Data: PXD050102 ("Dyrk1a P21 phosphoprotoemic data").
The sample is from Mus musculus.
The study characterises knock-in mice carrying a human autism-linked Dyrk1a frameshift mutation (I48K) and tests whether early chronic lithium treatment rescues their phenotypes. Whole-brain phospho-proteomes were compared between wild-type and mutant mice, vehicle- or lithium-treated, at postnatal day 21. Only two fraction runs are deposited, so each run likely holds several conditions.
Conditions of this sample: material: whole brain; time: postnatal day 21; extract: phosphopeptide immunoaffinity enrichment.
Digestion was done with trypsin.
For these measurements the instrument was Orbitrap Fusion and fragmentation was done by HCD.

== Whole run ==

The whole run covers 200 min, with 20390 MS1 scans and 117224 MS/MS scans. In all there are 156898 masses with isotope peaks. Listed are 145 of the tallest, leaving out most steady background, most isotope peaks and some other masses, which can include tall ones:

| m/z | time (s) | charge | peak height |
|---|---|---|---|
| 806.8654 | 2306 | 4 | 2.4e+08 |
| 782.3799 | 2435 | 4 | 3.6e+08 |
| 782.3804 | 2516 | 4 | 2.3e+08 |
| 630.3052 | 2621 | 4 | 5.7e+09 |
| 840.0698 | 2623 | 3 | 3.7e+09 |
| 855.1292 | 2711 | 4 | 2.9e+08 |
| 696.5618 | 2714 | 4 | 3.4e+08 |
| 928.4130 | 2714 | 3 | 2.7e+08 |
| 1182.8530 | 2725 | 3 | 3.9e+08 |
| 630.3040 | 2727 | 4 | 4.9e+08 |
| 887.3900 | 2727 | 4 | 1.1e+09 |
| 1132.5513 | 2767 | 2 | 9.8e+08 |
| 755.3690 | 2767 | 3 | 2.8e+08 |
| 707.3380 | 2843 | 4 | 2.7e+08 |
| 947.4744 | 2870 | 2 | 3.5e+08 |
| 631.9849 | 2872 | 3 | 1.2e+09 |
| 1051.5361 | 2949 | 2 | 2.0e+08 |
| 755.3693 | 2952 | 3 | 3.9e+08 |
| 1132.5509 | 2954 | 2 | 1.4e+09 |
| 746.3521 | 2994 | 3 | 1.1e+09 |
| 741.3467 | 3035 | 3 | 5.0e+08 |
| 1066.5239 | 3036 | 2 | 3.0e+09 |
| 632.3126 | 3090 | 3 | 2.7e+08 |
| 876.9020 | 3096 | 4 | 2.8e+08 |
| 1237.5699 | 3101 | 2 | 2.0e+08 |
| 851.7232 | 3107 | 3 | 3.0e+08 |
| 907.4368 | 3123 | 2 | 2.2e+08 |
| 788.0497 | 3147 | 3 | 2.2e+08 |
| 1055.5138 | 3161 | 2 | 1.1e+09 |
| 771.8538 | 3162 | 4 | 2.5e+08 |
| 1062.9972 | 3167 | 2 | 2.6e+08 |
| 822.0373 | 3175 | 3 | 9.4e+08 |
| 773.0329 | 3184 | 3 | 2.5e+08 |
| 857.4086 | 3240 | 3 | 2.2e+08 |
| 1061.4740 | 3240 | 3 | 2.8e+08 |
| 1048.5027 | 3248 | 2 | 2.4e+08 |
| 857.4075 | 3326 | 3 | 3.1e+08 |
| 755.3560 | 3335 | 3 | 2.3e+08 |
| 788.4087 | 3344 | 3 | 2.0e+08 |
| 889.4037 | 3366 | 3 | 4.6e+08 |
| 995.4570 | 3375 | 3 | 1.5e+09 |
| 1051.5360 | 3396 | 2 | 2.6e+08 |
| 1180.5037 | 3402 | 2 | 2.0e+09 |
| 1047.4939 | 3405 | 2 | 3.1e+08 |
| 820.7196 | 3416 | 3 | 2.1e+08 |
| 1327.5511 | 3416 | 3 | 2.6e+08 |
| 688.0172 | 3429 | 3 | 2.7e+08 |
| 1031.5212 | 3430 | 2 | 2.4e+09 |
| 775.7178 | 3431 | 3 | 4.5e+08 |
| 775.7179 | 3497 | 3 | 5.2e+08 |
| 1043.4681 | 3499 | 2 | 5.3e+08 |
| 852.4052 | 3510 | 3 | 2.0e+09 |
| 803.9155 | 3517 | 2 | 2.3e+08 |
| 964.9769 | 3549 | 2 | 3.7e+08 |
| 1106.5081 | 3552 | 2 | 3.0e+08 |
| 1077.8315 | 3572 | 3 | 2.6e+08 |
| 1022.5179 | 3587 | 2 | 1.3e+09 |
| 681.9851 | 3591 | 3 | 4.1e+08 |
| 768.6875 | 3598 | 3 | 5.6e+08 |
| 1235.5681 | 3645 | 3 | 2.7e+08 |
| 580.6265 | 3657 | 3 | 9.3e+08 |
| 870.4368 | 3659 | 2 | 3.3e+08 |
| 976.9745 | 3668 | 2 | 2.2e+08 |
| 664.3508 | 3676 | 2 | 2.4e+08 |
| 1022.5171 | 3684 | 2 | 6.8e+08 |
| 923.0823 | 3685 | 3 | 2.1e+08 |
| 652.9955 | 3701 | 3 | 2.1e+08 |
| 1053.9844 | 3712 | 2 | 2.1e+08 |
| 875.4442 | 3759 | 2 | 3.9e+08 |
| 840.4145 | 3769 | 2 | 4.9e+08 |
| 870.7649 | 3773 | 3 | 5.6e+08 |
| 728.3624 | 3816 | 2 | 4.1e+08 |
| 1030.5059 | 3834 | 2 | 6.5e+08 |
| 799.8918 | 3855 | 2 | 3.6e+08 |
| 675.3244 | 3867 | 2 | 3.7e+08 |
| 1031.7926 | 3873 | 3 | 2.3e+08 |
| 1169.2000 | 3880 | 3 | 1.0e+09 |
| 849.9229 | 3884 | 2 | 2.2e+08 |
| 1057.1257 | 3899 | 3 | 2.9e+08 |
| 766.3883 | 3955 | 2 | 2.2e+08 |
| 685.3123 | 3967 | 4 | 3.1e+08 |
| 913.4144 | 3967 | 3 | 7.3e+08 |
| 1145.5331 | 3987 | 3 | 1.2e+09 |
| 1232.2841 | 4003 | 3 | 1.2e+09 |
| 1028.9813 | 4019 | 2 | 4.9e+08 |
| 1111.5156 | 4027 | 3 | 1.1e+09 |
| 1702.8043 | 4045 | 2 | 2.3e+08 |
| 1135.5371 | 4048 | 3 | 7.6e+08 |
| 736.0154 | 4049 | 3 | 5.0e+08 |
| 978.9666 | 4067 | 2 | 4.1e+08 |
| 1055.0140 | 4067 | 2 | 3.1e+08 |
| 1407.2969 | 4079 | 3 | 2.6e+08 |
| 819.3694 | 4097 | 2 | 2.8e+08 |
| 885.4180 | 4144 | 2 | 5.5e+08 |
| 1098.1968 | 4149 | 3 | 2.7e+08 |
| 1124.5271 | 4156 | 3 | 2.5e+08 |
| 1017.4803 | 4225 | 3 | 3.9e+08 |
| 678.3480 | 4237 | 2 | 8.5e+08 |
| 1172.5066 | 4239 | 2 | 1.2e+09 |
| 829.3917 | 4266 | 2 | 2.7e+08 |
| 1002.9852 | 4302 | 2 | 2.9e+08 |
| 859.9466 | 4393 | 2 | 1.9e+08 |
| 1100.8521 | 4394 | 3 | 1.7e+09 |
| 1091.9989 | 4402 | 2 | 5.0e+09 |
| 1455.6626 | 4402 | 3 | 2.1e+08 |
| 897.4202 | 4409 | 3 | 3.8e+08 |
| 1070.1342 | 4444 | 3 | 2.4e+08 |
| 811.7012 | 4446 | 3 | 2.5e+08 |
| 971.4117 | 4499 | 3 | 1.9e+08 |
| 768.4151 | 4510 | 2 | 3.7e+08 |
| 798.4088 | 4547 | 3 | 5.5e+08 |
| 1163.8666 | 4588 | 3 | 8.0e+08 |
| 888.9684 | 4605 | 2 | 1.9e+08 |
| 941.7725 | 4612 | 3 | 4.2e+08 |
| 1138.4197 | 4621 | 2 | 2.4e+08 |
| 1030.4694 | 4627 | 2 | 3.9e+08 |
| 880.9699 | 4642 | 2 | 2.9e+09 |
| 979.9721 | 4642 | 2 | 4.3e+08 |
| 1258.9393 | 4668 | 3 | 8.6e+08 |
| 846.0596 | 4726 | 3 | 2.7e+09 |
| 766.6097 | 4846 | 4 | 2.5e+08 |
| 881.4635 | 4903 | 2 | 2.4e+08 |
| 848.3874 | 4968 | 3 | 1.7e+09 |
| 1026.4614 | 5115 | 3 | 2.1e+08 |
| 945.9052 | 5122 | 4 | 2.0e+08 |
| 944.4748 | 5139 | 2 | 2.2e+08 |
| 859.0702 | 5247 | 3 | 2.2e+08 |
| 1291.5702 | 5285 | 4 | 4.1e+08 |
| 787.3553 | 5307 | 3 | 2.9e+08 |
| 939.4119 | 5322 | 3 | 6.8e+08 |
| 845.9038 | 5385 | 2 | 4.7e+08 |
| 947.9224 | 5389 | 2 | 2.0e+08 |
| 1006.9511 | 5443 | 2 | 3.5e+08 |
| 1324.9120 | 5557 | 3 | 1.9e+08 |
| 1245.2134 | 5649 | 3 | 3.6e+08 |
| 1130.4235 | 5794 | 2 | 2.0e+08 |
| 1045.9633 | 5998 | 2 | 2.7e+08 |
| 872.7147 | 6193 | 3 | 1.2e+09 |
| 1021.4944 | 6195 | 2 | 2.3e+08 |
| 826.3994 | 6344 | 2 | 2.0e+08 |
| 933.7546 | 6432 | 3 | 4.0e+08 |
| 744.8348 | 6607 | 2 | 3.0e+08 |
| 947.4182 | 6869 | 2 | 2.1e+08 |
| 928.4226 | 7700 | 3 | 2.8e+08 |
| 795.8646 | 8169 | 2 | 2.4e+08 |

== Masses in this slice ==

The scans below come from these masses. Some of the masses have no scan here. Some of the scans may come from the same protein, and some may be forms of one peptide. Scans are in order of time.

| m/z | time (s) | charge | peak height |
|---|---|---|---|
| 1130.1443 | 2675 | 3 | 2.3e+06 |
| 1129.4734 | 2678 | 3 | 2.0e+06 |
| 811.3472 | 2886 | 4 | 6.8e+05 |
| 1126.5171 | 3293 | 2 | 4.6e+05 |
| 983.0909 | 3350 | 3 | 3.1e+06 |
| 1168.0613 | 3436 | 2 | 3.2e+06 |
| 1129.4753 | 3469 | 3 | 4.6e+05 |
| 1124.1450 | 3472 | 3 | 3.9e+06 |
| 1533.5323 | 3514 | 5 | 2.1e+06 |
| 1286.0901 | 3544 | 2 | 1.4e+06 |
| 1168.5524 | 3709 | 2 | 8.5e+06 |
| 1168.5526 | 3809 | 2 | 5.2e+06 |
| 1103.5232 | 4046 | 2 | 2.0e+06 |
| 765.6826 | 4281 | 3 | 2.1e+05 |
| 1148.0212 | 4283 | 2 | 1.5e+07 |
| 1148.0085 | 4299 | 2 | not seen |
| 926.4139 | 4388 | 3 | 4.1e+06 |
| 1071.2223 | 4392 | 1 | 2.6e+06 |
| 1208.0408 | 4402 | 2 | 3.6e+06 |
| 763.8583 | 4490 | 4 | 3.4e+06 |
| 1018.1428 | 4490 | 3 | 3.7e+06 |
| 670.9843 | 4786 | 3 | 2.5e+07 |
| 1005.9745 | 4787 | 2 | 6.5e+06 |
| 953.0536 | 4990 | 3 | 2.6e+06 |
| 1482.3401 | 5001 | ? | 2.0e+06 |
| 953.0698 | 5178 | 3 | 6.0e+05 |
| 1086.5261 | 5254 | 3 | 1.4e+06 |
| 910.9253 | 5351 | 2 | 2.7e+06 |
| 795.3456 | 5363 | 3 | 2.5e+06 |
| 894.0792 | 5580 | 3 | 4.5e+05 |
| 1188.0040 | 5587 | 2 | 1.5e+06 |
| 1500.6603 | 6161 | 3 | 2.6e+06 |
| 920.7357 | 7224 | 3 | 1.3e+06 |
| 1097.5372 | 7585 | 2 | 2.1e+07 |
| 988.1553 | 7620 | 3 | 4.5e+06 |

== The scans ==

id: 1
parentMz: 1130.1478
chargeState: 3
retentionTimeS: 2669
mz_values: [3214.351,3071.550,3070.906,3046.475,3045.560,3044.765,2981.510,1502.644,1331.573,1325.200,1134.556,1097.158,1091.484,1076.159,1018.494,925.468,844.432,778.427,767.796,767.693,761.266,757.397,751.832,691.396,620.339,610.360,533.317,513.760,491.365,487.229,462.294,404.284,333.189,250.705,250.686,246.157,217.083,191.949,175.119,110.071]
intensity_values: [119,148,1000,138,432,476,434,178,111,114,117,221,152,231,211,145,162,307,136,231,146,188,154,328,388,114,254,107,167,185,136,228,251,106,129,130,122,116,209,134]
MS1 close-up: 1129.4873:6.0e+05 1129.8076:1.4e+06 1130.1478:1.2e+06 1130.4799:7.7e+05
Proposed peptides:
- (+304.21)-VESASM(+15.99)TGDSVSEADGNES(+79.97)DSSSHSSLSAR via the M+2 peak [high]
Protein: Golgin subfamily A member 3 (Golga3, P55937)
Matched peaks: 110.071 is Imm-H; 175.119 is y1+; 246.157 is y2+; 333.189 is y3+; 404.284 is b1+; 620.339 is y6+; 691.396 is b4+; 751.832 is y15-H3PO4++; 757.397 is y7+; 778.427 is b5+; 844.432 is y8+; 925.468 is b6+; 1018.494 is y10+; 1134.556 is b9-CH4SO+; 1502.644 is y15-H3PO4+

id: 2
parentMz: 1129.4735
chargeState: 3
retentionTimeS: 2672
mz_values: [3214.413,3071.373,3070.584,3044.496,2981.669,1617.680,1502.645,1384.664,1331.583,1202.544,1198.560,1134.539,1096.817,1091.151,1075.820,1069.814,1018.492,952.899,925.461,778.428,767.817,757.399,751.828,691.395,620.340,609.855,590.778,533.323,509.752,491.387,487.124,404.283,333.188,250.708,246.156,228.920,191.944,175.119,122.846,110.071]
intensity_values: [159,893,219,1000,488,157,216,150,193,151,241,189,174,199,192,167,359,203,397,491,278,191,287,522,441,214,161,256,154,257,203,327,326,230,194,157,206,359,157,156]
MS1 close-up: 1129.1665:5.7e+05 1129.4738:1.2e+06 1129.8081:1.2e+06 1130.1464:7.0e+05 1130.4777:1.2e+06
Proposed peptides:
- (+304.21)-VESASM(+15.99)TGDSVSEADGNES(+79.97)DSSSHSSLSAR [very high]
Protein: Golgin subfamily A member 3 (Golga3, P55937)
Matched peaks: 110.071 is Imm-H; 175.119 is y1+; 246.156 is y2+; 333.188 is y3+; 404.283 is b1+; 509.752 is y10++; 533.323 is b2+; 620.340 is y6+; 691.395 is b4+; 751.828 is y15-H3PO4++; 757.399 is y7+; 778.428 is b5+; 925.461 is b6+; 952.899 is y19-H3PO4++; 1018.492 is y10+; 1096.817 is p-H3PO4+++; 1198.560 is b9+; 1202.544 is y12-H3PO4+; 1331.583 is y13-H3PO4+; 1384.664 is b11+; 1502.645 is y15-H3PO4+; 1617.680 is y16-H3PO4+

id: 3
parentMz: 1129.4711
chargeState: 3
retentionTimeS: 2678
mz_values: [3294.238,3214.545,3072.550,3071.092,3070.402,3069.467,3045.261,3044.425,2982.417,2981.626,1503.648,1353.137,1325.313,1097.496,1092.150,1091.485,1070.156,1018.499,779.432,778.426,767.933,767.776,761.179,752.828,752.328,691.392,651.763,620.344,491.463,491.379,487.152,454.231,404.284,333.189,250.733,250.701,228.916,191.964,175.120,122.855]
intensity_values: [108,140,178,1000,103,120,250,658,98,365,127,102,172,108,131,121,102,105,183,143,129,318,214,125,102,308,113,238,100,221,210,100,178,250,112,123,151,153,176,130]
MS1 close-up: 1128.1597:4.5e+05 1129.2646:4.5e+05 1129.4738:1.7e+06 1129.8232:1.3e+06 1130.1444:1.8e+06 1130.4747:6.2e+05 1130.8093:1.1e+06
Proposed peptides:
- (+304.21)-VESASM(+15.99)TGDS(+79.97)VSEADGNESDSSSHSSLSAR [very low]
- (+304.21)-VESASM(+15.99)T(+79.97)GDSVSEADGNESDSSSHSSLSAR [very low]
- (+304.21)-VESASM(+15.99)TGDSVS(+79.97)EADGNESDSSSHSSLSAR [very low]
- (+304.21)-VESASM(+15.99)TGDSVSEADGNES(+79.97)DSSSHSSLSAR [very low]
Protein: Golgin subfamily A member 3 (Golga3, P55937), if the peptide is right
Matched peaks for the leading candidate: 175.120 is y1+; 333.189 is y3+; 404.284 is b1+; 620.344 is y6+; 691.392 is b4+; 752.328 is y15-NH3++; 752.828 is y15-NH3++ isotope; 778.426 is b5+; 1018.499 is y10+; 1503.648 is y15-NH3+

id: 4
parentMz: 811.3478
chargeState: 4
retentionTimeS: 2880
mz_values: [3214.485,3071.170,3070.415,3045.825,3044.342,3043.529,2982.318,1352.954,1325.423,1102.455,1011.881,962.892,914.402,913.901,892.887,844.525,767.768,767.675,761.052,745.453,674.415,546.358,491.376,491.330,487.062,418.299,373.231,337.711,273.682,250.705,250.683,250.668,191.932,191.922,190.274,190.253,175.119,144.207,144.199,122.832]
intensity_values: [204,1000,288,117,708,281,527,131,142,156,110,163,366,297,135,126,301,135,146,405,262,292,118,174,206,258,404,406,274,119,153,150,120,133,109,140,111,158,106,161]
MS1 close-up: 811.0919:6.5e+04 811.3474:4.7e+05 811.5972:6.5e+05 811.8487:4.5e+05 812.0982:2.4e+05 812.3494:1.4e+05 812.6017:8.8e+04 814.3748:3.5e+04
Proposed peptides:
- (+304.21)-IQQAVESC(+57.02)PEEEGGRTS(+79.97)ES(+79.97)DEERR [low]
- (+304.21)-IQQAVESC(+57.02)PEEEGGRT(+79.97)SES(+79.97)DEERR [very low]
- (+304.21)-IQQAVESC(+57.02)PEEEGGRT(+79.97)S(+79.97)ESDEERR [very low]
Protein: Rho guanine nucleotide exchange factor 28 (Arhgef28, P97433)
Matched peaks for the leading candidate: 175.119 is y1+; 418.299 is b1+; 546.358 is b2+; 674.415 is b3+; 745.453 is b4+; 844.525 is b5+; 962.892 is y16-H3PO4++; 1011.881 is y16++

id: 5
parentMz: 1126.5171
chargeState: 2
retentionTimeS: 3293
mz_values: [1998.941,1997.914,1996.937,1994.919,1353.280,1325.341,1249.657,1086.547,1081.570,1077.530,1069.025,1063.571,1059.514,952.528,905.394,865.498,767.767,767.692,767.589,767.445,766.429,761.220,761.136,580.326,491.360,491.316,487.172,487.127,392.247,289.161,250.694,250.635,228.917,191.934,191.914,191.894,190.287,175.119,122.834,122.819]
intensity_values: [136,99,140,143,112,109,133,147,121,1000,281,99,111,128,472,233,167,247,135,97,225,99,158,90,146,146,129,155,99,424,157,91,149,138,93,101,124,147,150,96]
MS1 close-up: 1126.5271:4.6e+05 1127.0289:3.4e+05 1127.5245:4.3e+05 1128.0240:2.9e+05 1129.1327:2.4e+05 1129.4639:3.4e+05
Proposed peptides:
- (+304.21)-SSTSVVSEVS(+79.97)PSSETDNR [very high]
Protein: Golgin subfamily A member 3 (Golga3, P55937)
Matched peaks: 175.119 is y1+; 289.161 is y2+; 392.247 is b1+; 580.326 is b3+; 766.429 is b5+; 865.498 is b6+; 905.394 is y8+; 952.528 is b7+; 1077.530 is p-H3PO4++; 1081.570 is b8+; 1249.657 is b10-H3PO4+

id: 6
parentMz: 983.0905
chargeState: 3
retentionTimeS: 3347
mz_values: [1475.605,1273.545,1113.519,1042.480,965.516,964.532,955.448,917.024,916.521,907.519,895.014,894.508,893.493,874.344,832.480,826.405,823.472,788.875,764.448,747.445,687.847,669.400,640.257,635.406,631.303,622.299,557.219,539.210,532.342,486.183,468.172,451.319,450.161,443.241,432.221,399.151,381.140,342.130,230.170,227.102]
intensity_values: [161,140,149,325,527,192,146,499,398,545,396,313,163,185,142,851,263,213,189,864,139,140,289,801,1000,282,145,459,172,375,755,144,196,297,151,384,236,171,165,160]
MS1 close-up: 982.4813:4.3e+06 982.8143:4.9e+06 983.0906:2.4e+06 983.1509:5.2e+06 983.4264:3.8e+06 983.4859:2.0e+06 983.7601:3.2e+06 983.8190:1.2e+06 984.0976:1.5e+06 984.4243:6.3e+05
Proposed peptides:
- (+304.21)-INHTDSSSDLSDC(+57.02)ASEPLS(+79.97)DEQR [very high]
Protein: Microtubule cross-linking factor 1 (Mtcl1, Q3UHU5)
Matched peaks: 432.221 is y3+; 443.241 is b5++; 532.342 is b2+; 622.299 is b9-H2O++; 631.303 is b9++; 669.400 is b3+; 687.847 is b10++; 788.875 is b12++; 826.405 is y7-H3PO4+; 955.448 is y8-H3PO4+; 1042.480 is y9-H3PO4+; 1113.519 is y10-H3PO4+; 1273.545 is y11-H3PO4+; 1475.605 is y13-H3PO4+

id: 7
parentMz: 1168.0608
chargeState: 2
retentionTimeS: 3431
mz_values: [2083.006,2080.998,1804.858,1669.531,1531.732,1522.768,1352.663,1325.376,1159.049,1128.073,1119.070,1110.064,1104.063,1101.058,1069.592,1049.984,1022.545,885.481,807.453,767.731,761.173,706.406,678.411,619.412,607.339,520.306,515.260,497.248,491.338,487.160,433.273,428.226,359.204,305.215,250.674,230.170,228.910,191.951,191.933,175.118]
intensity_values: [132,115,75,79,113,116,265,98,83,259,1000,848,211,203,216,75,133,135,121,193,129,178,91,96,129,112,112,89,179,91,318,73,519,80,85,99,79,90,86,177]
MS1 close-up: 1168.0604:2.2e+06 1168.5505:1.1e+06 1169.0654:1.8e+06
Proposed peptides:
- (+304.21)-QSSVTSQSQDVASLSS(+79.97)PSR [very high]
Protein: Calcium-transporting ATPase (Atp2b2, S4R1C4)
Matched peaks: 175.118 is y1+; 305.215 is tag ion; 359.204 is y3+; 428.226 is y4-H3PO4+; 433.273 is b1+; 515.260 is y5-H3PO4+; 520.306 is b2+; 607.339 is b3+; 678.411 is a4+; 706.406 is b4+; 807.453 is b5+; 885.481 is y9-H3PO4+; 1022.545 is b7+; 1119.070 is p-H3PO4++; 1159.049 is p-H2O++; 1352.663 is b10+; 1522.768 is b12+; 1531.732 is y15-H3PO4+; 1804.858 is y18-H3PO4+

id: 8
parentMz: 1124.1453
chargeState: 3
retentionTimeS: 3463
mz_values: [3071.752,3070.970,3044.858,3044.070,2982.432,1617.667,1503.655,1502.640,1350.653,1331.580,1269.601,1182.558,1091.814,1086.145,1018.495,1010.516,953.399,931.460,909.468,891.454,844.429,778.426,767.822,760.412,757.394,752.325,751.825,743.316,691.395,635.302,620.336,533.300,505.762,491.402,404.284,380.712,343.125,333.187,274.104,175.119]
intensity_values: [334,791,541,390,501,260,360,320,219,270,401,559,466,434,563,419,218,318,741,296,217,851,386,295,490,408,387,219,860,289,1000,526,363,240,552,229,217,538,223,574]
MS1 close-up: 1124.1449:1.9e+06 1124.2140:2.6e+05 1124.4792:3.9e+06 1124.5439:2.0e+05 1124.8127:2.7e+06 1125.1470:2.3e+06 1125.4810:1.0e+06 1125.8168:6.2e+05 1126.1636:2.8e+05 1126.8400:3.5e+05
Compared with scan 2, the neutral mass is about 15.98 Da lighter. Shared peaks include that scan's b1+, b4+, b5+, y1+, y3+, y6+, y7+ and y10+. Shifted by that mass: scan 2's b6+ to 909.468, b9+ to 1182.558.
Proposed peptides:
- (+304.21)-VESASMTGDSVSEADGNES(+79.97)DSSSHSSLSAR [high]
Protein: Golgin subfamily A member 3 (Golga3, P55937)
Matched peaks: 175.119 is y1+; 274.104 is int TGD; 333.187 is y3+; 404.284 is b1+; 533.300 is y5+; 620.336 is y6+; 691.395 is b4+; 751.825 is y15-H3PO4++; 752.325 is y15-H3PO4++ isotope; 757.394 is y7+; 760.412 is b5-H2O+; 778.426 is b5+; 844.429 is y8+; 891.454 is b6-H2O+; 909.468 is b6+; 931.460 is y9+; 1010.516 is b7+; 1018.495 is y10+; 1182.558 is b9+; 1269.601 is b10+; 1331.580 is y13-H3PO4+; 1350.653 is b11-H2O+; 1502.640 is y15-H3PO4+; 1503.655 is y15-H3PO4+ isotope; 1617.667 is y16-H3PO4+

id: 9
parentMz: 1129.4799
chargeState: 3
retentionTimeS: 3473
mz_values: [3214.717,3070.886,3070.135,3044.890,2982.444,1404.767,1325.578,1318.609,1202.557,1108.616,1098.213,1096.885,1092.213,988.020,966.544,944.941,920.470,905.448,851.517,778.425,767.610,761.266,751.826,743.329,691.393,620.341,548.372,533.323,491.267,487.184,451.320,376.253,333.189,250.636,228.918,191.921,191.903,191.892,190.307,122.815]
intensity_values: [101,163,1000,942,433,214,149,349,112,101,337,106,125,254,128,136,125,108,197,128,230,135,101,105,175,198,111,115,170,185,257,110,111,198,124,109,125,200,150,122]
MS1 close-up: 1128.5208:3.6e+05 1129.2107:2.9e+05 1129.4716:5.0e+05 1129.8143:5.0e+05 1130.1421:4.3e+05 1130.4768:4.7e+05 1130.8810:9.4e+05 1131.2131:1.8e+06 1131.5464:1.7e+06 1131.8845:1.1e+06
Proposed peptides:
- (+304.21)-VESASM(+15.99)TGDSVSEADGNESDS(+79.97)SSHSSLSAR [very low]
- (+304.21)-VESASM(+15.99)TGDSVSEADGNESDSS(+79.97)SHSSLSAR [very low]
- (+304.21)-VESASM(+15.99)TGDSVSEADGNESDSSS(+79.97)HSSLSAR [very low]
- (+304.21)-VESASM(+15.99)TGDSVSEADGNES(+79.97)DSSSHSSLSAR [very low]
Protein: Golgin subfamily A member 3 (Golga3, P55937), if the peptide is right
Matched peaks for the leading candidate: 333.189 is y3+; 533.323 is b2+; 620.341 is y6+; 691.393 is b4+; 751.826 is y15-H3PO4++; 778.425 is b5+

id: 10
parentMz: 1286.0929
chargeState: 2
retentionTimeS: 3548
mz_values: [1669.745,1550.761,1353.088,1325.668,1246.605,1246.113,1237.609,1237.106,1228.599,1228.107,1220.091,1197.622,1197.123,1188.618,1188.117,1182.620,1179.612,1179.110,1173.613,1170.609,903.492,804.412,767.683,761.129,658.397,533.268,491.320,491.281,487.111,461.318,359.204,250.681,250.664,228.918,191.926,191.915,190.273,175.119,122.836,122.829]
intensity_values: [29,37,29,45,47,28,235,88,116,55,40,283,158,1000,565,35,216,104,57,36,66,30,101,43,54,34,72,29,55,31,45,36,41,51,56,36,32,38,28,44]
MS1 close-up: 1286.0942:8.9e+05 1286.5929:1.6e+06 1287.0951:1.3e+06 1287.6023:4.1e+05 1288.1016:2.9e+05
Proposed peptides:
- (+304.21)-RQS(+79.97)SVTSQS(+79.97)QDVASLSSPSR [very low]
- (+304.21)-RQS(+79.97)SVTS(+79.97)QSQDVASLSSPSR [very low]
- (+304.21)-RQS(+79.97)S(+79.97)VTSQSQDVASLSSPSR [very low]
- (+304.21)-RQS(+79.97)SVT(+79.97)SQSQDVASLSSPSR [very low]
Protein: Calcium-transporting ATPase (Atp2b2, S4R1C4), if the peptide is right
Matched peaks for the leading candidate: 175.119 is y1+; 359.204 is y3+; 461.318 is b1+; 533.268 is y5+; 658.397 is b3-H3PO4+; 903.492 is y9+; 1237.106 is p-H3PO4++; 1237.609 is p-H3PO4++ isotope

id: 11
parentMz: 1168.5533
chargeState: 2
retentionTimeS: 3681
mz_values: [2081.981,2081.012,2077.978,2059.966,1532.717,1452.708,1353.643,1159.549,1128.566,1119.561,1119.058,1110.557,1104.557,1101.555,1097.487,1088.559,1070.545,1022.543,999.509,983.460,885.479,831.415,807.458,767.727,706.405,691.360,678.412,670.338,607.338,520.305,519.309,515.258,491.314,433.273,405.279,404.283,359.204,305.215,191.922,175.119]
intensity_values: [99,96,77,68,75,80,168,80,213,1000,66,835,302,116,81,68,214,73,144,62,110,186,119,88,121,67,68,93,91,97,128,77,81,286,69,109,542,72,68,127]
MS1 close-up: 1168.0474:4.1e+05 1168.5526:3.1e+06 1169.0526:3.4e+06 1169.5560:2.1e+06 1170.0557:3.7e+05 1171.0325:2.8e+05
Compared with scan 7, this peptide measures about 0.99 Da heavier. Shared peaks include scan 7's b1+, b2+, b3+, b4+, b5+, b7+, y1+ and y3+. Shifted by that mass: scan 7's b10+ to 1353.643.
Proposed peptides:
- (+304.21)-QSSVTSQSQ(+0.98)DVASLS(+79.97)SPSR [low]
- (+304.21)-QSSVTSQ(+0.98)SQDVASLS(+79.97)SPSR [very low]
Protein: Calcium-transporting ATPase (Atp2b2, S4R1C4)
Matched peaks for the leading candidate: 175.119 is y1+; 305.215 is tag ion; 359.204 is y3+; 405.279 is a1+; 433.273 is b1+; 515.258 is y5-H3PO4+; 520.305 is b2+; 607.338 is b3+; 678.412 is a4+; 706.405 is b4+; 807.458 is b5+; 885.479 is y9-H3PO4+; 983.460 is y9+; 1022.543 is b7+; 1119.561 is p-H3PO4++; 1159.549 is p-H2O++; 1353.643 is b10+; 1452.708 is b11+; 1532.717 is y15-H3PO4+

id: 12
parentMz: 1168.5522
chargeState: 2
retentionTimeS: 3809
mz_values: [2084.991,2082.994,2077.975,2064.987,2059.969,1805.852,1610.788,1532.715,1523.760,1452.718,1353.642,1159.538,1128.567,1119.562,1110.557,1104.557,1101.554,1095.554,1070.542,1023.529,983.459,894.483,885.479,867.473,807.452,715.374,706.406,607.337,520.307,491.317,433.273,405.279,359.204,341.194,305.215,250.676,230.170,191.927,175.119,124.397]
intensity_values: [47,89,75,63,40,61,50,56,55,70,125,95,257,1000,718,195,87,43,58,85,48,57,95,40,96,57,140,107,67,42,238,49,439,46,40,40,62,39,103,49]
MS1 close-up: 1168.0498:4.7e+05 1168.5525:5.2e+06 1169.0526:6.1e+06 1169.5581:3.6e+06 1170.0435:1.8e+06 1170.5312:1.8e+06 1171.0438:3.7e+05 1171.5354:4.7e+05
Relative to scan 7, the neutral mass is about 0.98 Da heavier. Shared peaks include scan 7's b1+, b2+, b3+, b4+, b5+, y1+ and y3+. Shifted by that mass: that scan's b7+ to 1023.529, b10+ to 1353.642, b12+ to 1523.760.
Proposed peptides:
- (+304.21)-QSSVTSQ(+0.98)SQDVASLSS(+79.97)PSR [high]
Protein: Calcium-transporting ATPase (Atp2b2, S4R1C4)
Matched peaks: 175.119 is y1+; 305.215 is tag ion; 341.194 is y3-H2O+; 359.204 is y3+; 405.279 is a1+; 433.273 is b1+; 520.307 is b2+; 607.337 is b3+; 706.406 is b4+; 715.374 is y7-H3PO4+; 807.452 is b5+; 885.479 is y9-H3PO4+; 894.483 is b6+; 983.459 is y9+; 1023.529 is b7+; 1110.557 is b8+; 1119.562 is p-H3PO4++; 1128.567 is y11-H3PO4+; 1159.538 is p-H2O++; 1353.642 is b10+; 1452.718 is b11+; 1523.760 is b12+; 1532.715 is y15-H3PO4+; 1610.788 is b13+; 1805.852 is y18-H3PO4+

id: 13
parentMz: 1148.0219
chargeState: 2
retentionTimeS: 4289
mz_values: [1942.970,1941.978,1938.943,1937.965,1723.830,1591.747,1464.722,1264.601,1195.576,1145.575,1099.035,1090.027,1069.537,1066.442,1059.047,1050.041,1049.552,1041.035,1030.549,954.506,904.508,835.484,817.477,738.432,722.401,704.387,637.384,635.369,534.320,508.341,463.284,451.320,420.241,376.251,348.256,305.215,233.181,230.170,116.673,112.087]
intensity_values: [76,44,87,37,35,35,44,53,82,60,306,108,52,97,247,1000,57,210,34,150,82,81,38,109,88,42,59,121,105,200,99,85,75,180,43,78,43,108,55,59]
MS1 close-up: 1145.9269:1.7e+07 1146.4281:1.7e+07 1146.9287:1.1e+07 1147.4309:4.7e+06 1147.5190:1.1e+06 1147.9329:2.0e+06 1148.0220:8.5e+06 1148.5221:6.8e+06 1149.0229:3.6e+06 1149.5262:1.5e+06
Proposed peptides:
- (+304.21)-ASATSLS(+79.97)GS(+79.97)DSETEGK(+304.21) [very high]
Protein: Cap-specific mRNA (nucleoside-2'-O-)-methyltransferase 1 (Cmtr1, Q9DBC3)
Matched peaks: 305.215 is tag ion; 348.256 is a1+; 376.251 is b1+; 451.320 is y1+; 463.284 is b2+; 508.341 is y2+; 534.320 is b3+; 635.369 is b4+; 637.384 is y3+; 704.387 is b5-H2O+; 722.401 is b5+; 738.432 is y4+; 817.477 is b6-H2O+; 835.484 is b6+; 904.508 is b7-H3PO4+; 954.506 is y6+; 1069.537 is y7+; 1099.035 is p-H3PO4++; 1195.576 is y9-H3PO4+

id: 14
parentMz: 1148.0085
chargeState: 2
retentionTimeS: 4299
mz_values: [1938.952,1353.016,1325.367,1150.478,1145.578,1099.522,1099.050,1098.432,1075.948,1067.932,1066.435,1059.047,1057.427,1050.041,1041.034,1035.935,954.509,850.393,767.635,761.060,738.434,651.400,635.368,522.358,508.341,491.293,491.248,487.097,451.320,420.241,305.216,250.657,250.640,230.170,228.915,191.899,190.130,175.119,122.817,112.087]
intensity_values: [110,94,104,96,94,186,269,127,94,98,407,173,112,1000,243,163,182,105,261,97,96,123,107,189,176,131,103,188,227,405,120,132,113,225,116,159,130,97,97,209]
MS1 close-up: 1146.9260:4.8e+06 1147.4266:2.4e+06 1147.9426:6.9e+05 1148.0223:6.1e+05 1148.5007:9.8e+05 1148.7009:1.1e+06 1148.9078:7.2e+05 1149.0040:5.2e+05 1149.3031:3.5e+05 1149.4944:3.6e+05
Proposed peptides:
- (+304.21)-ASATS(+79.97)LS(+79.97)GSDSETEGK(+304.21) [low]
- (+304.21)-ASATS(+79.97)LSGS(+79.97)DSETEGK(+304.21) [low]
- (+304.21)-ASATSLS(+79.97)GS(+79.97)DSETEGK(+304.21) [very low]
Protein: Cap-specific mRNA (nucleoside-2'-O-)-methyltransferase 1 (Cmtr1, Q9DBC3)
Matched peaks for the leading candidate: 305.216 is tag ion; 451.320 is y1+; 508.341 is y2+; 635.368 is b4+; 738.434 is y4+; 954.509 is y6+

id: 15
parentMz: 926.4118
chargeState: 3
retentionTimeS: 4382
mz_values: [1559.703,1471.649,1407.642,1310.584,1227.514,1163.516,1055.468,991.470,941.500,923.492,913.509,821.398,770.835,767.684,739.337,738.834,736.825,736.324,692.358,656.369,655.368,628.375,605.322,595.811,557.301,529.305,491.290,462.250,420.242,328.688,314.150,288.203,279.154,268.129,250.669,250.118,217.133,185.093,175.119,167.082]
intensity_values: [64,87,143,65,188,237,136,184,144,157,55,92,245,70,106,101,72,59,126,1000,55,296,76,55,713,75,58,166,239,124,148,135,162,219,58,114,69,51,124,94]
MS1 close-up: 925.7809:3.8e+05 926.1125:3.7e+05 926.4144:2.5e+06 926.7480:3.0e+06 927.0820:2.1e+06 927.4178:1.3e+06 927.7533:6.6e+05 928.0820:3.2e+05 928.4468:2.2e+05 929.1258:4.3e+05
Proposed peptides:
- (+304.21)-DHVPSTPTS(+79.97)PFGDSM(+15.99)ESSTELR [high]
- (+304.21)-DHVPST(+79.97)PTSPFGDSM(+15.99)ESSTELR [very low]
Protein: Microtubule cross-linking factor 1 (Mtcl1, Q3UHU5)
Matched peaks for the leading candidate: 167.082 is int PS-H2O; 175.119 is y1+; 185.093 is int PS; 279.154 is b2++; 288.203 is y2+; 328.688 is b3++; 420.242 is b1+; 462.250 is b6-H2O++; 529.305 is a2+; 557.301 is b2+; 605.322 is y5+; 628.375 is a3+; 656.369 is b3+; 692.358 is y6+; 736.324 is y13++; 736.825 is y13++ isotope; 770.835 is y14-H3PO4++; 821.398 is y7+; 913.509 is a6+; 923.492 is b6-H2O+; 941.500 is b6+; 991.470 is y9-CH4SO+; 1055.468 is y9+; 1163.516 is y11-CH4SO+; 1227.514 is y11+; 1310.584 is y12-CH4SO+; 1407.642 is y13-CH4SO+; 1471.649 is y13+

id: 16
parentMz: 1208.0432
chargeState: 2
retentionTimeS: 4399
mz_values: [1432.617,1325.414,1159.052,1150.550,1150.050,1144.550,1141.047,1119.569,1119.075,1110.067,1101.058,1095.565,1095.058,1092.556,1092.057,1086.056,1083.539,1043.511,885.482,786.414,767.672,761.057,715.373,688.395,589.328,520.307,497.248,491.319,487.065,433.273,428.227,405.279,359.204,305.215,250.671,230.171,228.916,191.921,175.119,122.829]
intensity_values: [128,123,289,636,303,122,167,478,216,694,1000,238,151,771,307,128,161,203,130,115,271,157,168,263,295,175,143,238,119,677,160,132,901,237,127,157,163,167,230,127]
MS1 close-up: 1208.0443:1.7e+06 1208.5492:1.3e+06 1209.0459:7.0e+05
Compared with scan 7, the neutral mass is about 79.96 Da heavier. The peaks in common include scan 7's b1+, b2+, y1+ and y3+. Moved by the same mass: scan 7's b10+ to 1432.617.
Proposed peptides:
- (+304.21)-QSS(+79.97)VTSQSQDVASLSS(+79.97)PSR [moderate]
- (+304.21)-QSSVTS(+79.97)QSQDVASLSS(+79.97)PSR [very low]
- (+304.21)-QSSVT(+79.97)SQSQDVASLSS(+79.97)PSR [very low]
Protein: Calcium-transporting ATPase (Atp2b2, S4R1C4)
Matched peaks for the leading candidate: 175.119 is y1+; 305.215 is tag ion; 359.204 is y3+; 405.279 is a1+; 428.227 is y4-H3PO4+; 433.273 is b1+; 520.307 is b2+; 589.328 is b3-H3PO4+; 688.395 is b4-H3PO4+; 715.373 is y7-H3PO4+; 786.414 is y8-H3PO4+; 885.482 is y9-H3PO4+; 1159.052 is p-H3PO4++; 1432.617 is b10+

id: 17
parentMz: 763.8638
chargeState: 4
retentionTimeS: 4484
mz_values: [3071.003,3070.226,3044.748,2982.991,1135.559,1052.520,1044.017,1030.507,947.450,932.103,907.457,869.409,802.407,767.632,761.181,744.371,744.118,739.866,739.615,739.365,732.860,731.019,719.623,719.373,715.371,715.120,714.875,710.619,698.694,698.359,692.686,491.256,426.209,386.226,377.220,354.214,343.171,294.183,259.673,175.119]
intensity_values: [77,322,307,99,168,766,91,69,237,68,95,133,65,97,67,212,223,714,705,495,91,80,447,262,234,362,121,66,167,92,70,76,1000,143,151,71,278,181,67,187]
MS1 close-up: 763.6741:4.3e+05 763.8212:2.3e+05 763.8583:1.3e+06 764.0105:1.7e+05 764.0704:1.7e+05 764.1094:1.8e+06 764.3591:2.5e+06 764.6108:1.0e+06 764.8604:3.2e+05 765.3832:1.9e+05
Proposed peptides:
- (+304.21)-GRS(+79.97)PS(+79.97)PLGVGSETFREEGGESTPVR [high]
Protein: Microtubule cross-linking factor 1 (Mtcl1, Q3UHU5)
Matched peaks: 175.119 is y1+; 259.673 is b2++; 294.183 is b3-H3PO4++; 343.171 is b3++; 354.214 is y3-NH3+; 426.209 is b5-H3PO4++; 732.860 is y13++; 739.365 is p-H3PO4++++; 739.615 is p-H3PO4++++ isotope; 739.866 is p-H3PO4++++ 2nd isotope; 802.407 is y8+; 869.409 is y16++; 947.450 is y18++; 1052.520 is y20++; 1135.559 is y22-H3PO4++

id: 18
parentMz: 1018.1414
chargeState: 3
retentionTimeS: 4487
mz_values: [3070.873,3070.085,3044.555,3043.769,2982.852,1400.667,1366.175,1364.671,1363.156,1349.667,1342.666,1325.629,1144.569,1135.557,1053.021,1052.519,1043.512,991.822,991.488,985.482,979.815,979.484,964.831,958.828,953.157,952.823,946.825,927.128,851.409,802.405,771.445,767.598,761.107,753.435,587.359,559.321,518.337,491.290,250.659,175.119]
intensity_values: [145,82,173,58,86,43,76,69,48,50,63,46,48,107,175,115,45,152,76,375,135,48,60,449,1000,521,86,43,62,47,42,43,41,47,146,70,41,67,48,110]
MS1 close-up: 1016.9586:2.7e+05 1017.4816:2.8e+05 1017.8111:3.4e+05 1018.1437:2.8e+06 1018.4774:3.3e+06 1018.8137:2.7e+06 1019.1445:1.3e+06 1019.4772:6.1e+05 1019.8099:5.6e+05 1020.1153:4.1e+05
Proposed peptides:
- (+304.21)-GRS(+79.97)PS(+79.97)PLGVGSETFREEGGESTPVR [low]
- (+304.21)-GRS(+79.97)PSPLGVGS(+79.97)ETFREEGGESTPVR [very low]
- (+304.21)-GRS(+79.97)PSPLGVGSET(+79.97)FREEGGESTPVR [very low]
Protein: Microtubule cross-linking factor 1 (Mtcl1, Q3UHU5), if the peptide is right
Matched peaks for the leading candidate: 175.119 is y1+; 518.337 is b2+; 559.321 is y5+; 587.359 is b3-H3PO4+; 802.405 is y8+; 851.409 is b5-H3PO4+; 985.482 is p-H3PO4+++; 1043.512 is y20-H2O++; 1052.519 is y20++; 1053.021 is y20++ isotope; 1135.557 is y22-H3PO4++

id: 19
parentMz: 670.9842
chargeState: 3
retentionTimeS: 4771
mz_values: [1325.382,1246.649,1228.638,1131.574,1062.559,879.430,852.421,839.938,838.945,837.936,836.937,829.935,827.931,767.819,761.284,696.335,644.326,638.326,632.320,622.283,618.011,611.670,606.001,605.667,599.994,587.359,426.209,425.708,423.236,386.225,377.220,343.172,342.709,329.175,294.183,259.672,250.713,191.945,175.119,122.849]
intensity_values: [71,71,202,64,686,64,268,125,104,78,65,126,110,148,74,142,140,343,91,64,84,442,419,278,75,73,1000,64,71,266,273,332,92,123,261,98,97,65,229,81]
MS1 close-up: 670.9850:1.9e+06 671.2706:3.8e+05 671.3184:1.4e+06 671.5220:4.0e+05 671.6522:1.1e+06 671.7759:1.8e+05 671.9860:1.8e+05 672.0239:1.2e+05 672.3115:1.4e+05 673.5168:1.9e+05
Against scan 17, this peptide measures about 1041.50 Da lighter. Shared peaks include that scan's b2++, b3++ and y1+.
Proposed peptides:
- (+304.21)-GRS(+79.97)PS(+79.97)PLGVGSETFR [very high]
Protein: Microtubule cross-linking factor 1 (Mtcl1, Q3UHU5)
Matched peaks: 175.119 is y1+; 259.672 is b2++; 294.183 is b3-H3PO4++; 342.709 is b4-H3PO4++; 343.172 is b3++; 423.236 is y3+; 426.209 is b5-H3PO4++; 587.359 is b3-H3PO4+; 622.283 is y5-NH3+; 638.326 is p-H3PO4+++; 696.335 is y6+; 852.421 is y8+; 1062.559 is y10+; 1131.574 is y11-H3PO4+; 1228.638 is y12-H3PO4+

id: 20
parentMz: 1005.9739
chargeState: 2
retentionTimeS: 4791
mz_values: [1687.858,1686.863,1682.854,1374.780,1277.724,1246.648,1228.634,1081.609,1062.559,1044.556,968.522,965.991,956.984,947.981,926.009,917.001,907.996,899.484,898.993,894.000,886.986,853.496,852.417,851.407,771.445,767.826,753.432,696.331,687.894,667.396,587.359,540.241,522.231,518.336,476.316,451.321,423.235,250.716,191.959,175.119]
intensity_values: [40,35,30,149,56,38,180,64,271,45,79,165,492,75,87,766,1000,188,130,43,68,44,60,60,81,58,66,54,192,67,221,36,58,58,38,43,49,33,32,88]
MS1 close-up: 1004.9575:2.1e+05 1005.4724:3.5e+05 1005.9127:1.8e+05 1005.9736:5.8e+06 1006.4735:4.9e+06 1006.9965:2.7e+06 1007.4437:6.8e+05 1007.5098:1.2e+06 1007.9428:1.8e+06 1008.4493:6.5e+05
Same neutral mass as scan 19, in a different charge state and at about the same time. Recurring here: scan 19's y1+, y3+, y6+, y8+ and y10+.
Proposed peptides:
- (+304.21)-GRS(+79.97)PS(+79.97)PLGVGSETFR [very high]
Protein: Microtubule cross-linking factor 1 (Mtcl1, Q3UHU5)
Matched peaks: 175.119 is y1+; 423.235 is y3+; 518.336 is b2+; 587.359 is b3-H3PO4+; 696.331 is y6+; 851.407 is b5-H3PO4+; 852.417 is y8+; 956.984 is p-H3PO4++; 1044.556 is y10-H2O+; 1062.559 is y10+; 1228.634 is y12-H3PO4+

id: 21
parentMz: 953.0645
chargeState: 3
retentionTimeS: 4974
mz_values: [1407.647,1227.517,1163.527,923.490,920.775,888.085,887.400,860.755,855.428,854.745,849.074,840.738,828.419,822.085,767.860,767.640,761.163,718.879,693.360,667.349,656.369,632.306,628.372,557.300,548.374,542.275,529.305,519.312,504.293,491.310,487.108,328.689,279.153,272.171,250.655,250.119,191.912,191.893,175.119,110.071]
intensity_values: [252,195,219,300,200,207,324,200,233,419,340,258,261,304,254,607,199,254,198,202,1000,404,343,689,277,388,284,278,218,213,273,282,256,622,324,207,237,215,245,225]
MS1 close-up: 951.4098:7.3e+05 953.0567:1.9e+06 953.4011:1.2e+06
Proposed peptides:
- (+304.21)-DHVPST(+79.97)PTS(+79.97)PFGDSM(+15.99)ESSTELR [very low]
- (+304.21)-DHVPS(+79.97)TPTS(+79.97)PFGDSM(+15.99)ESSTELR [very low]
Protein: Microtubule cross-linking factor 1 (Mtcl1, Q3UHU5), if the peptide is right
Matched peaks for the leading candidate: 110.071 is Imm-H; 175.119 is y1+; 279.153 is b2++; 328.689 is b3++; 529.305 is a2+; 557.300 is b2+; 628.372 is a3+; 656.369 is b3+; 767.640 is y20+++; 923.490 is b6-H3PO4+; 1227.517 is y11+; 1407.647 is y13-CH4SO+

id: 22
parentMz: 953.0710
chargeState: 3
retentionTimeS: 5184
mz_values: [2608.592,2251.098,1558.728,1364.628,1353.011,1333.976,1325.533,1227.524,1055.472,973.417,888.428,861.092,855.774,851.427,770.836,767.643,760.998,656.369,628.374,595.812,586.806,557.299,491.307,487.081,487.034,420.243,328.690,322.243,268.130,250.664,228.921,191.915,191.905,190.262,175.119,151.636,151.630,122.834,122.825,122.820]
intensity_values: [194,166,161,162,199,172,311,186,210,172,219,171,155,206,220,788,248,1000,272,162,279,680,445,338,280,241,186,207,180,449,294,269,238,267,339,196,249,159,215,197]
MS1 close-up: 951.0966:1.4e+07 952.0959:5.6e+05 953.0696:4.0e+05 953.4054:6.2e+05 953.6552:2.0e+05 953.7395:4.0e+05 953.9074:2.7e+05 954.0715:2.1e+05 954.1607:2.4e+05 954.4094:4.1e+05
Proposed peptides:
- (+304.21)-DHVPST(+79.97)PTS(+79.97)PFGDSM(+15.99)ESSTELR [low]
- (+304.21)-DHVPS(+79.97)TPTS(+79.97)PFGDSM(+15.99)ESSTELR [very low]
- (+304.21)-DHVPSTPT(+79.97)S(+79.97)PFGDSM(+15.99)ESSTELR [very low]
Protein: Microtubule cross-linking factor 1 (Mtcl1, Q3UHU5), if the peptide is right
Matched peaks for the leading candidate: 175.119 is y1+; 328.690 is b3++; 420.243 is b1+; 557.299 is b2+; 628.374 is a3+; 656.369 is b3+; 767.643 is y20+++; 770.836 is y14-H3PO4++; 1055.472 is y9+; 1227.524 is y11+

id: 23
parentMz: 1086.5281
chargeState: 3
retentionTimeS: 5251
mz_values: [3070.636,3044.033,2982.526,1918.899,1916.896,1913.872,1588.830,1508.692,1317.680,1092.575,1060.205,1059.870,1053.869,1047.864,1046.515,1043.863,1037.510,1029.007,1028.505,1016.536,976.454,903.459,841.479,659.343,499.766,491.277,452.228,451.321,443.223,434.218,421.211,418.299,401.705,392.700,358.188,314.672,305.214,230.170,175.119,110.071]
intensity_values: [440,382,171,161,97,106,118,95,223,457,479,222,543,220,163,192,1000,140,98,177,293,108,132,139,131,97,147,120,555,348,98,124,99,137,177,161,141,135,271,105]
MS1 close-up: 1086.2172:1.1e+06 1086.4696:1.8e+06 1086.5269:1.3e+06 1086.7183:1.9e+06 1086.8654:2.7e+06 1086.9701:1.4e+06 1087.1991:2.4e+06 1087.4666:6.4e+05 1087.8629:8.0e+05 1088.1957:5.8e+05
Proposed peptides:
- (+304.21)-EEGGEST(+79.97)PVRQDLSAPPGYTLTENVAR [low]
- (+304.21)-EEGGES(+79.97)TPVRQDLSAPPGYTLTENVAR [very low]
Protein: Microtubule cross-linking factor 1 (Mtcl1, Q3UHU5), if the peptide is right
Matched peaks for the leading candidate: 175.119 is y1+; 305.214 is tag ion; 659.343 is y12++; 976.454 is b7-H3PO4+; 1053.869 is p-H3PO4+++; 1092.575 is y20++; 1317.680 is y12+; 1588.830 is y15+

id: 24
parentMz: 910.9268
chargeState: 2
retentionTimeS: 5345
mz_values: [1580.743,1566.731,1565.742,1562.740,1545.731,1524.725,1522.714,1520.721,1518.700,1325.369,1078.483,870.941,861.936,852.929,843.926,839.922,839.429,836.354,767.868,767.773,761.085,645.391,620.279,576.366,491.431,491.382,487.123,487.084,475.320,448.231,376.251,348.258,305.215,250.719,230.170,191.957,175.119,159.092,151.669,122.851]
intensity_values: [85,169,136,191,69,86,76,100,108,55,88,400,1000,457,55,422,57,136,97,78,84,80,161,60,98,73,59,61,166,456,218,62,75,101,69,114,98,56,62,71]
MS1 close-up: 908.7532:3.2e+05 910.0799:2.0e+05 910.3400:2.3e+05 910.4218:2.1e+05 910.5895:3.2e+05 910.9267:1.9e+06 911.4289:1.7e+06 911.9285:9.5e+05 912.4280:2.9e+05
Proposed peptides:
- (+304.21)-AVTS(+79.97)LESEGDSWR [very high]
Protein: Rho guanine nucleotide exchange factor 28 (Arhgef28, P97433)
Matched peaks: 159.092 is Imm-W; 175.119 is y1+; 305.215 is tag ion; 348.258 is a1+; 376.251 is b1+; 448.231 is y3+; 475.320 is b2+; 576.366 is b3+; 620.279 is y5+; 645.391 is b4-H3PO4+; 836.354 is y7+; 861.936 is p-H3PO4++; 1078.483 is y9+

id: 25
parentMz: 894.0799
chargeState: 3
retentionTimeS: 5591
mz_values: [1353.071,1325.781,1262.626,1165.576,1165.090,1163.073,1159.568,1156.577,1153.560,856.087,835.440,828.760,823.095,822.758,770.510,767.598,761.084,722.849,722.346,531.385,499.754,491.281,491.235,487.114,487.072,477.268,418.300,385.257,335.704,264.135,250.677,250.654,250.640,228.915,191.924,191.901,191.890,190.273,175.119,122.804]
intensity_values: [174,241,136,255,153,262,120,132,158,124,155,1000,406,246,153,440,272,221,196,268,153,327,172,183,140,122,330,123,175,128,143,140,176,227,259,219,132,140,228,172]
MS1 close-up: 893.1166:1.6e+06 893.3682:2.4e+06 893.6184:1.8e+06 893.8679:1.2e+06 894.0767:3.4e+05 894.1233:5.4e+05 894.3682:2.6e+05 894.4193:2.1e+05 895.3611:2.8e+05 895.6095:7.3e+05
Proposed peptides:
- (+304.21)-LLPAAS(+79.97)SDAESGTGS(+79.97)SDREPIR [very low]
- (+304.21)-LLPAASS(+79.97)DAESGTGS(+79.97)SDREPIR [very low]
- (+304.21)-LLPAAS(+79.97)SDAESGTGSS(+79.97)DREPIR [very low]
- (+304.21)-LLPAASS(+79.97)DAESGTGSS(+79.97)DREPIR [very low]
Protein: Microtubule cross-linking factor 1 (Mtcl1, Q3UHU5), if the peptide is right
Matched peaks for the leading candidate: 175.119 is y1+; 335.704 is y5++; 385.257 is y3+; 418.300 is b1+; 499.754 is y9-H3PO4++; 531.385 is b2+; 722.346 is y14-H3PO4++; 722.849 is y14-H3PO4++ isotope; 770.510 is b5+; 1156.577 is y11-H3PO4+

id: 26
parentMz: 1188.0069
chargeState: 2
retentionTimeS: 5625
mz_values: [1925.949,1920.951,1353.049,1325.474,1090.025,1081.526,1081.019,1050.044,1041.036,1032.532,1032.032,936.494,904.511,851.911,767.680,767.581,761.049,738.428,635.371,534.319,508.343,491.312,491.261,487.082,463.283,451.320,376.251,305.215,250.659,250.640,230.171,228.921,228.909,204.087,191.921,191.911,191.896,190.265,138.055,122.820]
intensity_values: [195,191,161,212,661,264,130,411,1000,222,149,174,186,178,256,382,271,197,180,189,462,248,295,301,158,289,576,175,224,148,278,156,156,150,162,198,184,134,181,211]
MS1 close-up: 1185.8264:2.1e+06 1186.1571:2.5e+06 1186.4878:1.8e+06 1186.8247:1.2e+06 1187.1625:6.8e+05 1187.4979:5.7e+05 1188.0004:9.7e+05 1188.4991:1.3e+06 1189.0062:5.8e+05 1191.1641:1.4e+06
Against scan 13, the neutral mass is about 79.97 Da heavier. Shared peaks include scan 13's b1+, b2+, b3+, b4+, y1+, y2+ and y4+.
Proposed peptides:
- (+304.21)-ASATS(+79.97)LSGS(+79.97)DS(+79.97)ETEGK(+304.21) [low]
- (+304.21)-ASATSLS(+79.97)GS(+79.97)DS(+79.97)ETEGK(+304.21) [very low]
- (+304.21)-ASATS(+79.97)LS(+79.97)GSDS(+79.97)ETEGK(+304.21) [very low]
Protein: Cap-specific mRNA (nucleoside-2'-O-)-methyltransferase 1 (Cmtr1, Q9DBC3)
Matched peaks for the leading candidate: 305.215 is tag ion; 376.251 is b1+; 451.320 is y1+; 463.283 is b2+; 491.312 is y2-NH3+; 508.343 is y2+; 534.319 is b3+; 635.371 is b4+; 738.428 is y4+; 904.511 is b7-H3PO4+; 936.494 is y6-H3PO4+

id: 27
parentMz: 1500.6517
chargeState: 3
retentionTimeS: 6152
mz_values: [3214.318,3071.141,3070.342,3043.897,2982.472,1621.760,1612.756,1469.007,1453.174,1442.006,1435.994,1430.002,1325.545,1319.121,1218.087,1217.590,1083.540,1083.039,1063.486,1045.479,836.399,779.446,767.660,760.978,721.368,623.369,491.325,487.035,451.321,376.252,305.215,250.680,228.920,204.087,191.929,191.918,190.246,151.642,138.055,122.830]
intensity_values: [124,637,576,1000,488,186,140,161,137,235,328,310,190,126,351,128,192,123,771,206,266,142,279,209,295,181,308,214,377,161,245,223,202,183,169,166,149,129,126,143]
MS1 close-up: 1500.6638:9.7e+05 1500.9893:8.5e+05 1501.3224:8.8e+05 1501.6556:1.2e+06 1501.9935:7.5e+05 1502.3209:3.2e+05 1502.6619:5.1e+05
Proposed peptides:
- (+304.21)-ATEDDSAS(+79.97)PPGATS(+79.97)DAEPGDEERPGLQVDC(+57.02)VVC(+57.02)GDK(+304.21) [very low]
- (+304.21)-ATEDDSAS(+79.97)PPGAT(+79.97)SDAEPGDEERPGLQVDC(+57.02)VVC(+57.02)GDK(+304.21) [very low]
- (+304.21)-ATEDDS(+79.97)ASPPGATS(+79.97)DAEPGDEERPGLQVDC(+57.02)VVC(+57.02)GDK(+304.21) [very low]
- (+304.21)-ATEDDS(+79.97)ASPPGAT(+79.97)SDAEPGDEERPGLQVDC(+57.02)VVC(+57.02)GDK(+304.21) [very low]
Protein: Nuclear receptor subfamily 2 group F member 6 (Nr2f6, P43136), if the peptide is right
Matched peaks for the leading candidate: 305.215 is tag ion; 376.252 is b1+; 451.321 is y1+; 623.369 is y3+; 721.368 is b4+; 836.399 is b5+; 1063.486 is b8-H3PO4+; 1083.039 is y16++; 1083.540 is y16++ isotope; 1217.590 is y19++; 1218.087 is y19++ isotope; 3070.342 is y25-H2O+

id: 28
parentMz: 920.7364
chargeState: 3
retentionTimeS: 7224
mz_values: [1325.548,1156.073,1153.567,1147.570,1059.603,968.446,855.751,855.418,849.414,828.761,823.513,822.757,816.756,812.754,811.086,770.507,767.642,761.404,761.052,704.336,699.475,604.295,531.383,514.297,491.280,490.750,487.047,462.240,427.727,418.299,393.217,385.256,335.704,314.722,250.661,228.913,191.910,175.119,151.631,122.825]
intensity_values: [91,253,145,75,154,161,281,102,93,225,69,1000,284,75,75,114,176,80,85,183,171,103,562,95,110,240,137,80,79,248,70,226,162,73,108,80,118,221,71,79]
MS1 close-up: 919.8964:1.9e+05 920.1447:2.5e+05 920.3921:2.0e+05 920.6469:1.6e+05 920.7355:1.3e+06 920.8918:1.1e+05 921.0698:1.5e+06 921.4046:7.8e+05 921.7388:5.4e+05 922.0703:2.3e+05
Proposed peptides:
- (+304.21)-LLPAASSDAES(+79.97)GTGS(+79.97)S(+79.97)DREPIR [very low]
- (+304.21)-LLPAASSDAESGT(+79.97)GS(+79.97)S(+79.97)DREPIR [very low]
- (+304.21)-LLPAASSDAES(+79.97)GT(+79.97)GSS(+79.97)DREPIR [very low]
- (+304.21)-LLPAAS(+79.97)S(+79.97)DAESGTGSS(+79.97)DREPIR [very low]
Protein: Microtubule cross-linking factor 1 (Mtcl1, Q3UHU5), if the peptide is right
Matched peaks for the leading candidate: 175.119 is y1+; 335.704 is y5++; 385.256 is y3+; 393.217 is y6++; 418.299 is b1+; 427.727 is y7-H3PO4++; 514.297 is y4+; 531.383 is b2+; 699.475 is b4+; 770.507 is b5+; 1059.603 is b8+

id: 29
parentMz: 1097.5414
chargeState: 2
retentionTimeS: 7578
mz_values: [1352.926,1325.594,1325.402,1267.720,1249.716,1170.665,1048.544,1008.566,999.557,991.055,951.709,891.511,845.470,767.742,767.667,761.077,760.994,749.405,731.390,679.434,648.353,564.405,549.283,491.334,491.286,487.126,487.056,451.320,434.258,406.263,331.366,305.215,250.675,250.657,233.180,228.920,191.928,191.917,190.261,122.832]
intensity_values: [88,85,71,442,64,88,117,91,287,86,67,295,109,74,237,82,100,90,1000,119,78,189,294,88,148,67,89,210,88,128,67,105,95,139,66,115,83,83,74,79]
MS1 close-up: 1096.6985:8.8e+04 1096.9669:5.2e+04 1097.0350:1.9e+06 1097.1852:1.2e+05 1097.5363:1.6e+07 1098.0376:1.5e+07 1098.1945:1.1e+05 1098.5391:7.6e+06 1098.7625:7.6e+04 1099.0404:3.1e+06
Proposed peptides:
- (+304.21)-EDVT(+79.97)PPLS(+79.97)PDDLK(+304.21) [high]
Protein: Microtubule cross-linking factor 1 (Mtcl1, Q3UHU5)
Matched peaks: 305.215 is tag ion; 406.263 is a1+; 434.258 is b1+; 451.320 is y1+; 549.283 is b2+; 564.405 is y2+; 648.353 is b3+; 679.434 is y3+; 731.390 is b4-H3PO4+; 891.511 is y5+; 1048.544 is p-H3PO4++; 1170.665 is y8-H3PO4+; 1267.720 is y9-H3PO4+

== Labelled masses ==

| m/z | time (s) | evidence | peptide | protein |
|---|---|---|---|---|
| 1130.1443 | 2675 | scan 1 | (+304.21)-VESASM(+15.99)TGDSVSEADGNES(+79.97)DSSSHSSLSAR via the M+2 peak | Golga3 |
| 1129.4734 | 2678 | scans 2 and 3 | (+304.21)-VESASM(+15.99)TGDSVSEADGNES(+79.97)DSSSHSSLSAR | Golga3 |
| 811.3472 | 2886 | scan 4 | (+304.21)-IQQAVESC(+57.02)PEEEGGRTS(+79.97)ES(+79.97)DEERR (site uncertain) | Arhgef28 |
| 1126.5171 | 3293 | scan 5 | (+304.21)-SSTSVVSEVS(+79.97)PSSETDNR | Golga3 |
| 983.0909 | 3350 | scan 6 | (+304.21)-INHTDSSSDLSDC(+57.02)ASEPLS(+79.97)DEQR | Mtcl1 |
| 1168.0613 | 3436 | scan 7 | (+304.21)-QSSVTSQSQDVASLSS(+79.97)PSR | Atp2b2 |
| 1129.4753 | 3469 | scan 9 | (+304.21)-VESASM(+15.99)TGDSVSEADGNESDS(+79.97)SSHSSLSAR (only a guess) | Golga3, if the peptide is right |
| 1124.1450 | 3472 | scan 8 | (+304.21)-VESASMTGDSVSEADGNES(+79.97)DSSSHSSLSAR | Golga3 |
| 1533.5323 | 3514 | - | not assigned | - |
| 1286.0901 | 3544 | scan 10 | (+304.21)-RQS(+79.97)SVTSQS(+79.97)QDVASLSSPSR (only a guess) | Atp2b2, if the peptide is right |
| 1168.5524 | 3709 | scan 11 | (+304.21)-QSSVTSQSQ(+0.98)DVASLS(+79.97)SPSR (uncertain) | Atp2b2 |
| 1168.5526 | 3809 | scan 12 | (+304.21)-QSSVTSQ(+0.98)SQDVASLSS(+79.97)PSR | Atp2b2 |
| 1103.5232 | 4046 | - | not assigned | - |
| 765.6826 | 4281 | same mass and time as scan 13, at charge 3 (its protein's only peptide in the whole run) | (+304.21)-ASATSLS(+79.97)GS(+79.97)DSETEGK(+304.21) | Cmtr1 (rests on one peptide) |
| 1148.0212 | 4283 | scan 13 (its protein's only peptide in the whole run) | (+304.21)-ASATSLS(+79.97)GS(+79.97)DSETEGK(+304.21) | Cmtr1 (rests on one peptide) |
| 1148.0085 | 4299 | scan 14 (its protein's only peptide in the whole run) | (+304.21)-ASATS(+79.97)LS(+79.97)GSDSETEGK(+304.21) (site uncertain) | Cmtr1 (rests on one peptide) |
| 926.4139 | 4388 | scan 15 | (+304.21)-DHVPSTPTS(+79.97)PFGDSM(+15.99)ESSTELR (site uncertain) | Mtcl1 |
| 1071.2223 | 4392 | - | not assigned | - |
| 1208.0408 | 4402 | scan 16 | (+304.21)-QSS(+79.97)VTSQSQDVASLSS(+79.97)PSR (site uncertain) | Atp2b2 |
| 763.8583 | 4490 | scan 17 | (+304.21)-GRS(+79.97)PS(+79.97)PLGVGSETFREEGGESTPVR | Mtcl1 |
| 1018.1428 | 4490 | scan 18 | (+304.21)-GRS(+79.97)PS(+79.97)PLGVGSETFREEGGESTPVR (only a guess) | Mtcl1, if the peptide is right |
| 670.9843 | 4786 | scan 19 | (+304.21)-GRS(+79.97)PS(+79.97)PLGVGSETFR | Mtcl1 |
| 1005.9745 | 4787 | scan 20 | (+304.21)-GRS(+79.97)PS(+79.97)PLGVGSETFR | Mtcl1 |
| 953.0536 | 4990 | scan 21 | (+304.21)-DHVPST(+79.97)PTS(+79.97)PFGDSM(+15.99)ESSTELR (only a guess) | Mtcl1, if the peptide is right |
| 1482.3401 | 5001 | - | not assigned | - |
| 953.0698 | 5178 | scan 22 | (+304.21)-DHVPST(+79.97)PTS(+79.97)PFGDSM(+15.99)ESSTELR (only a guess) | Mtcl1, if the peptide is right |
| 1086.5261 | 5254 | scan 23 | (+304.21)-EEGGEST(+79.97)PVRQDLSAPPGYTLTENVAR (only a guess) | Mtcl1, if the peptide is right |
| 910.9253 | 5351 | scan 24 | (+304.21)-AVTS(+79.97)LESEGDSWR | Arhgef28 |
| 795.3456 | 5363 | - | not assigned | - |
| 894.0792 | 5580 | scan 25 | (+304.21)-LLPAAS(+79.97)SDAESGTGS(+79.97)SDREPIR (only a guess) | Mtcl1, if the peptide is right |
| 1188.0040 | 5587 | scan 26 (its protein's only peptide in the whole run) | (+304.21)-ASATS(+79.97)LSGS(+79.97)DS(+79.97)ETEGK(+304.21) (site uncertain) | Cmtr1 (rests on one peptide) |
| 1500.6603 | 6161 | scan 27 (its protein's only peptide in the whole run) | (+304.21)-ATEDDSAS(+79.97)PPGATS(+79.97)DAEPGDEERPGLQVDC(+57.02)VVC(+57.02)GDK(+304.21) (only a guess) | Nr2f6, if the peptide is right (rests on one peptide) |
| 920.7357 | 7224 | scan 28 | (+304.21)-LLPAASSDAES(+79.97)GTGS(+79.97)S(+79.97)DREPIR (only a guess) | Mtcl1, if the peptide is right |
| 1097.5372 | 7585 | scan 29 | (+304.21)-EDVT(+79.97)PPLS(+79.97)PDDLK(+304.21) | Mtcl1 |
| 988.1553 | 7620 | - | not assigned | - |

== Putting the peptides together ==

- Scans 1, 2, 5 and 8: 2 peptides of Golgin subfamily A member 3 (Golga3, P55937). These scans cover residues 276-323 of its 1487 residues. Scans 3 and 9 may belong here too.
- Scans 4 and 24: 2 peptides of Rho guanine nucleotide exchange factor 28 (Arhgef28, P97433). These scans cover residues 769-781 and 1180-1203 of its 1700 residues.
- Scans 6, 15, 17, 19, 20 and 29: 5 peptides of Microtubule cross-linking factor 1 (Mtcl1, Q3UHU5). These scans cover residues 195-217, 606-627, 1400-1412 and 1797-1821 of its 1945 residues. Scans 18, 21, 22, 23, 25 and 28 may belong here too.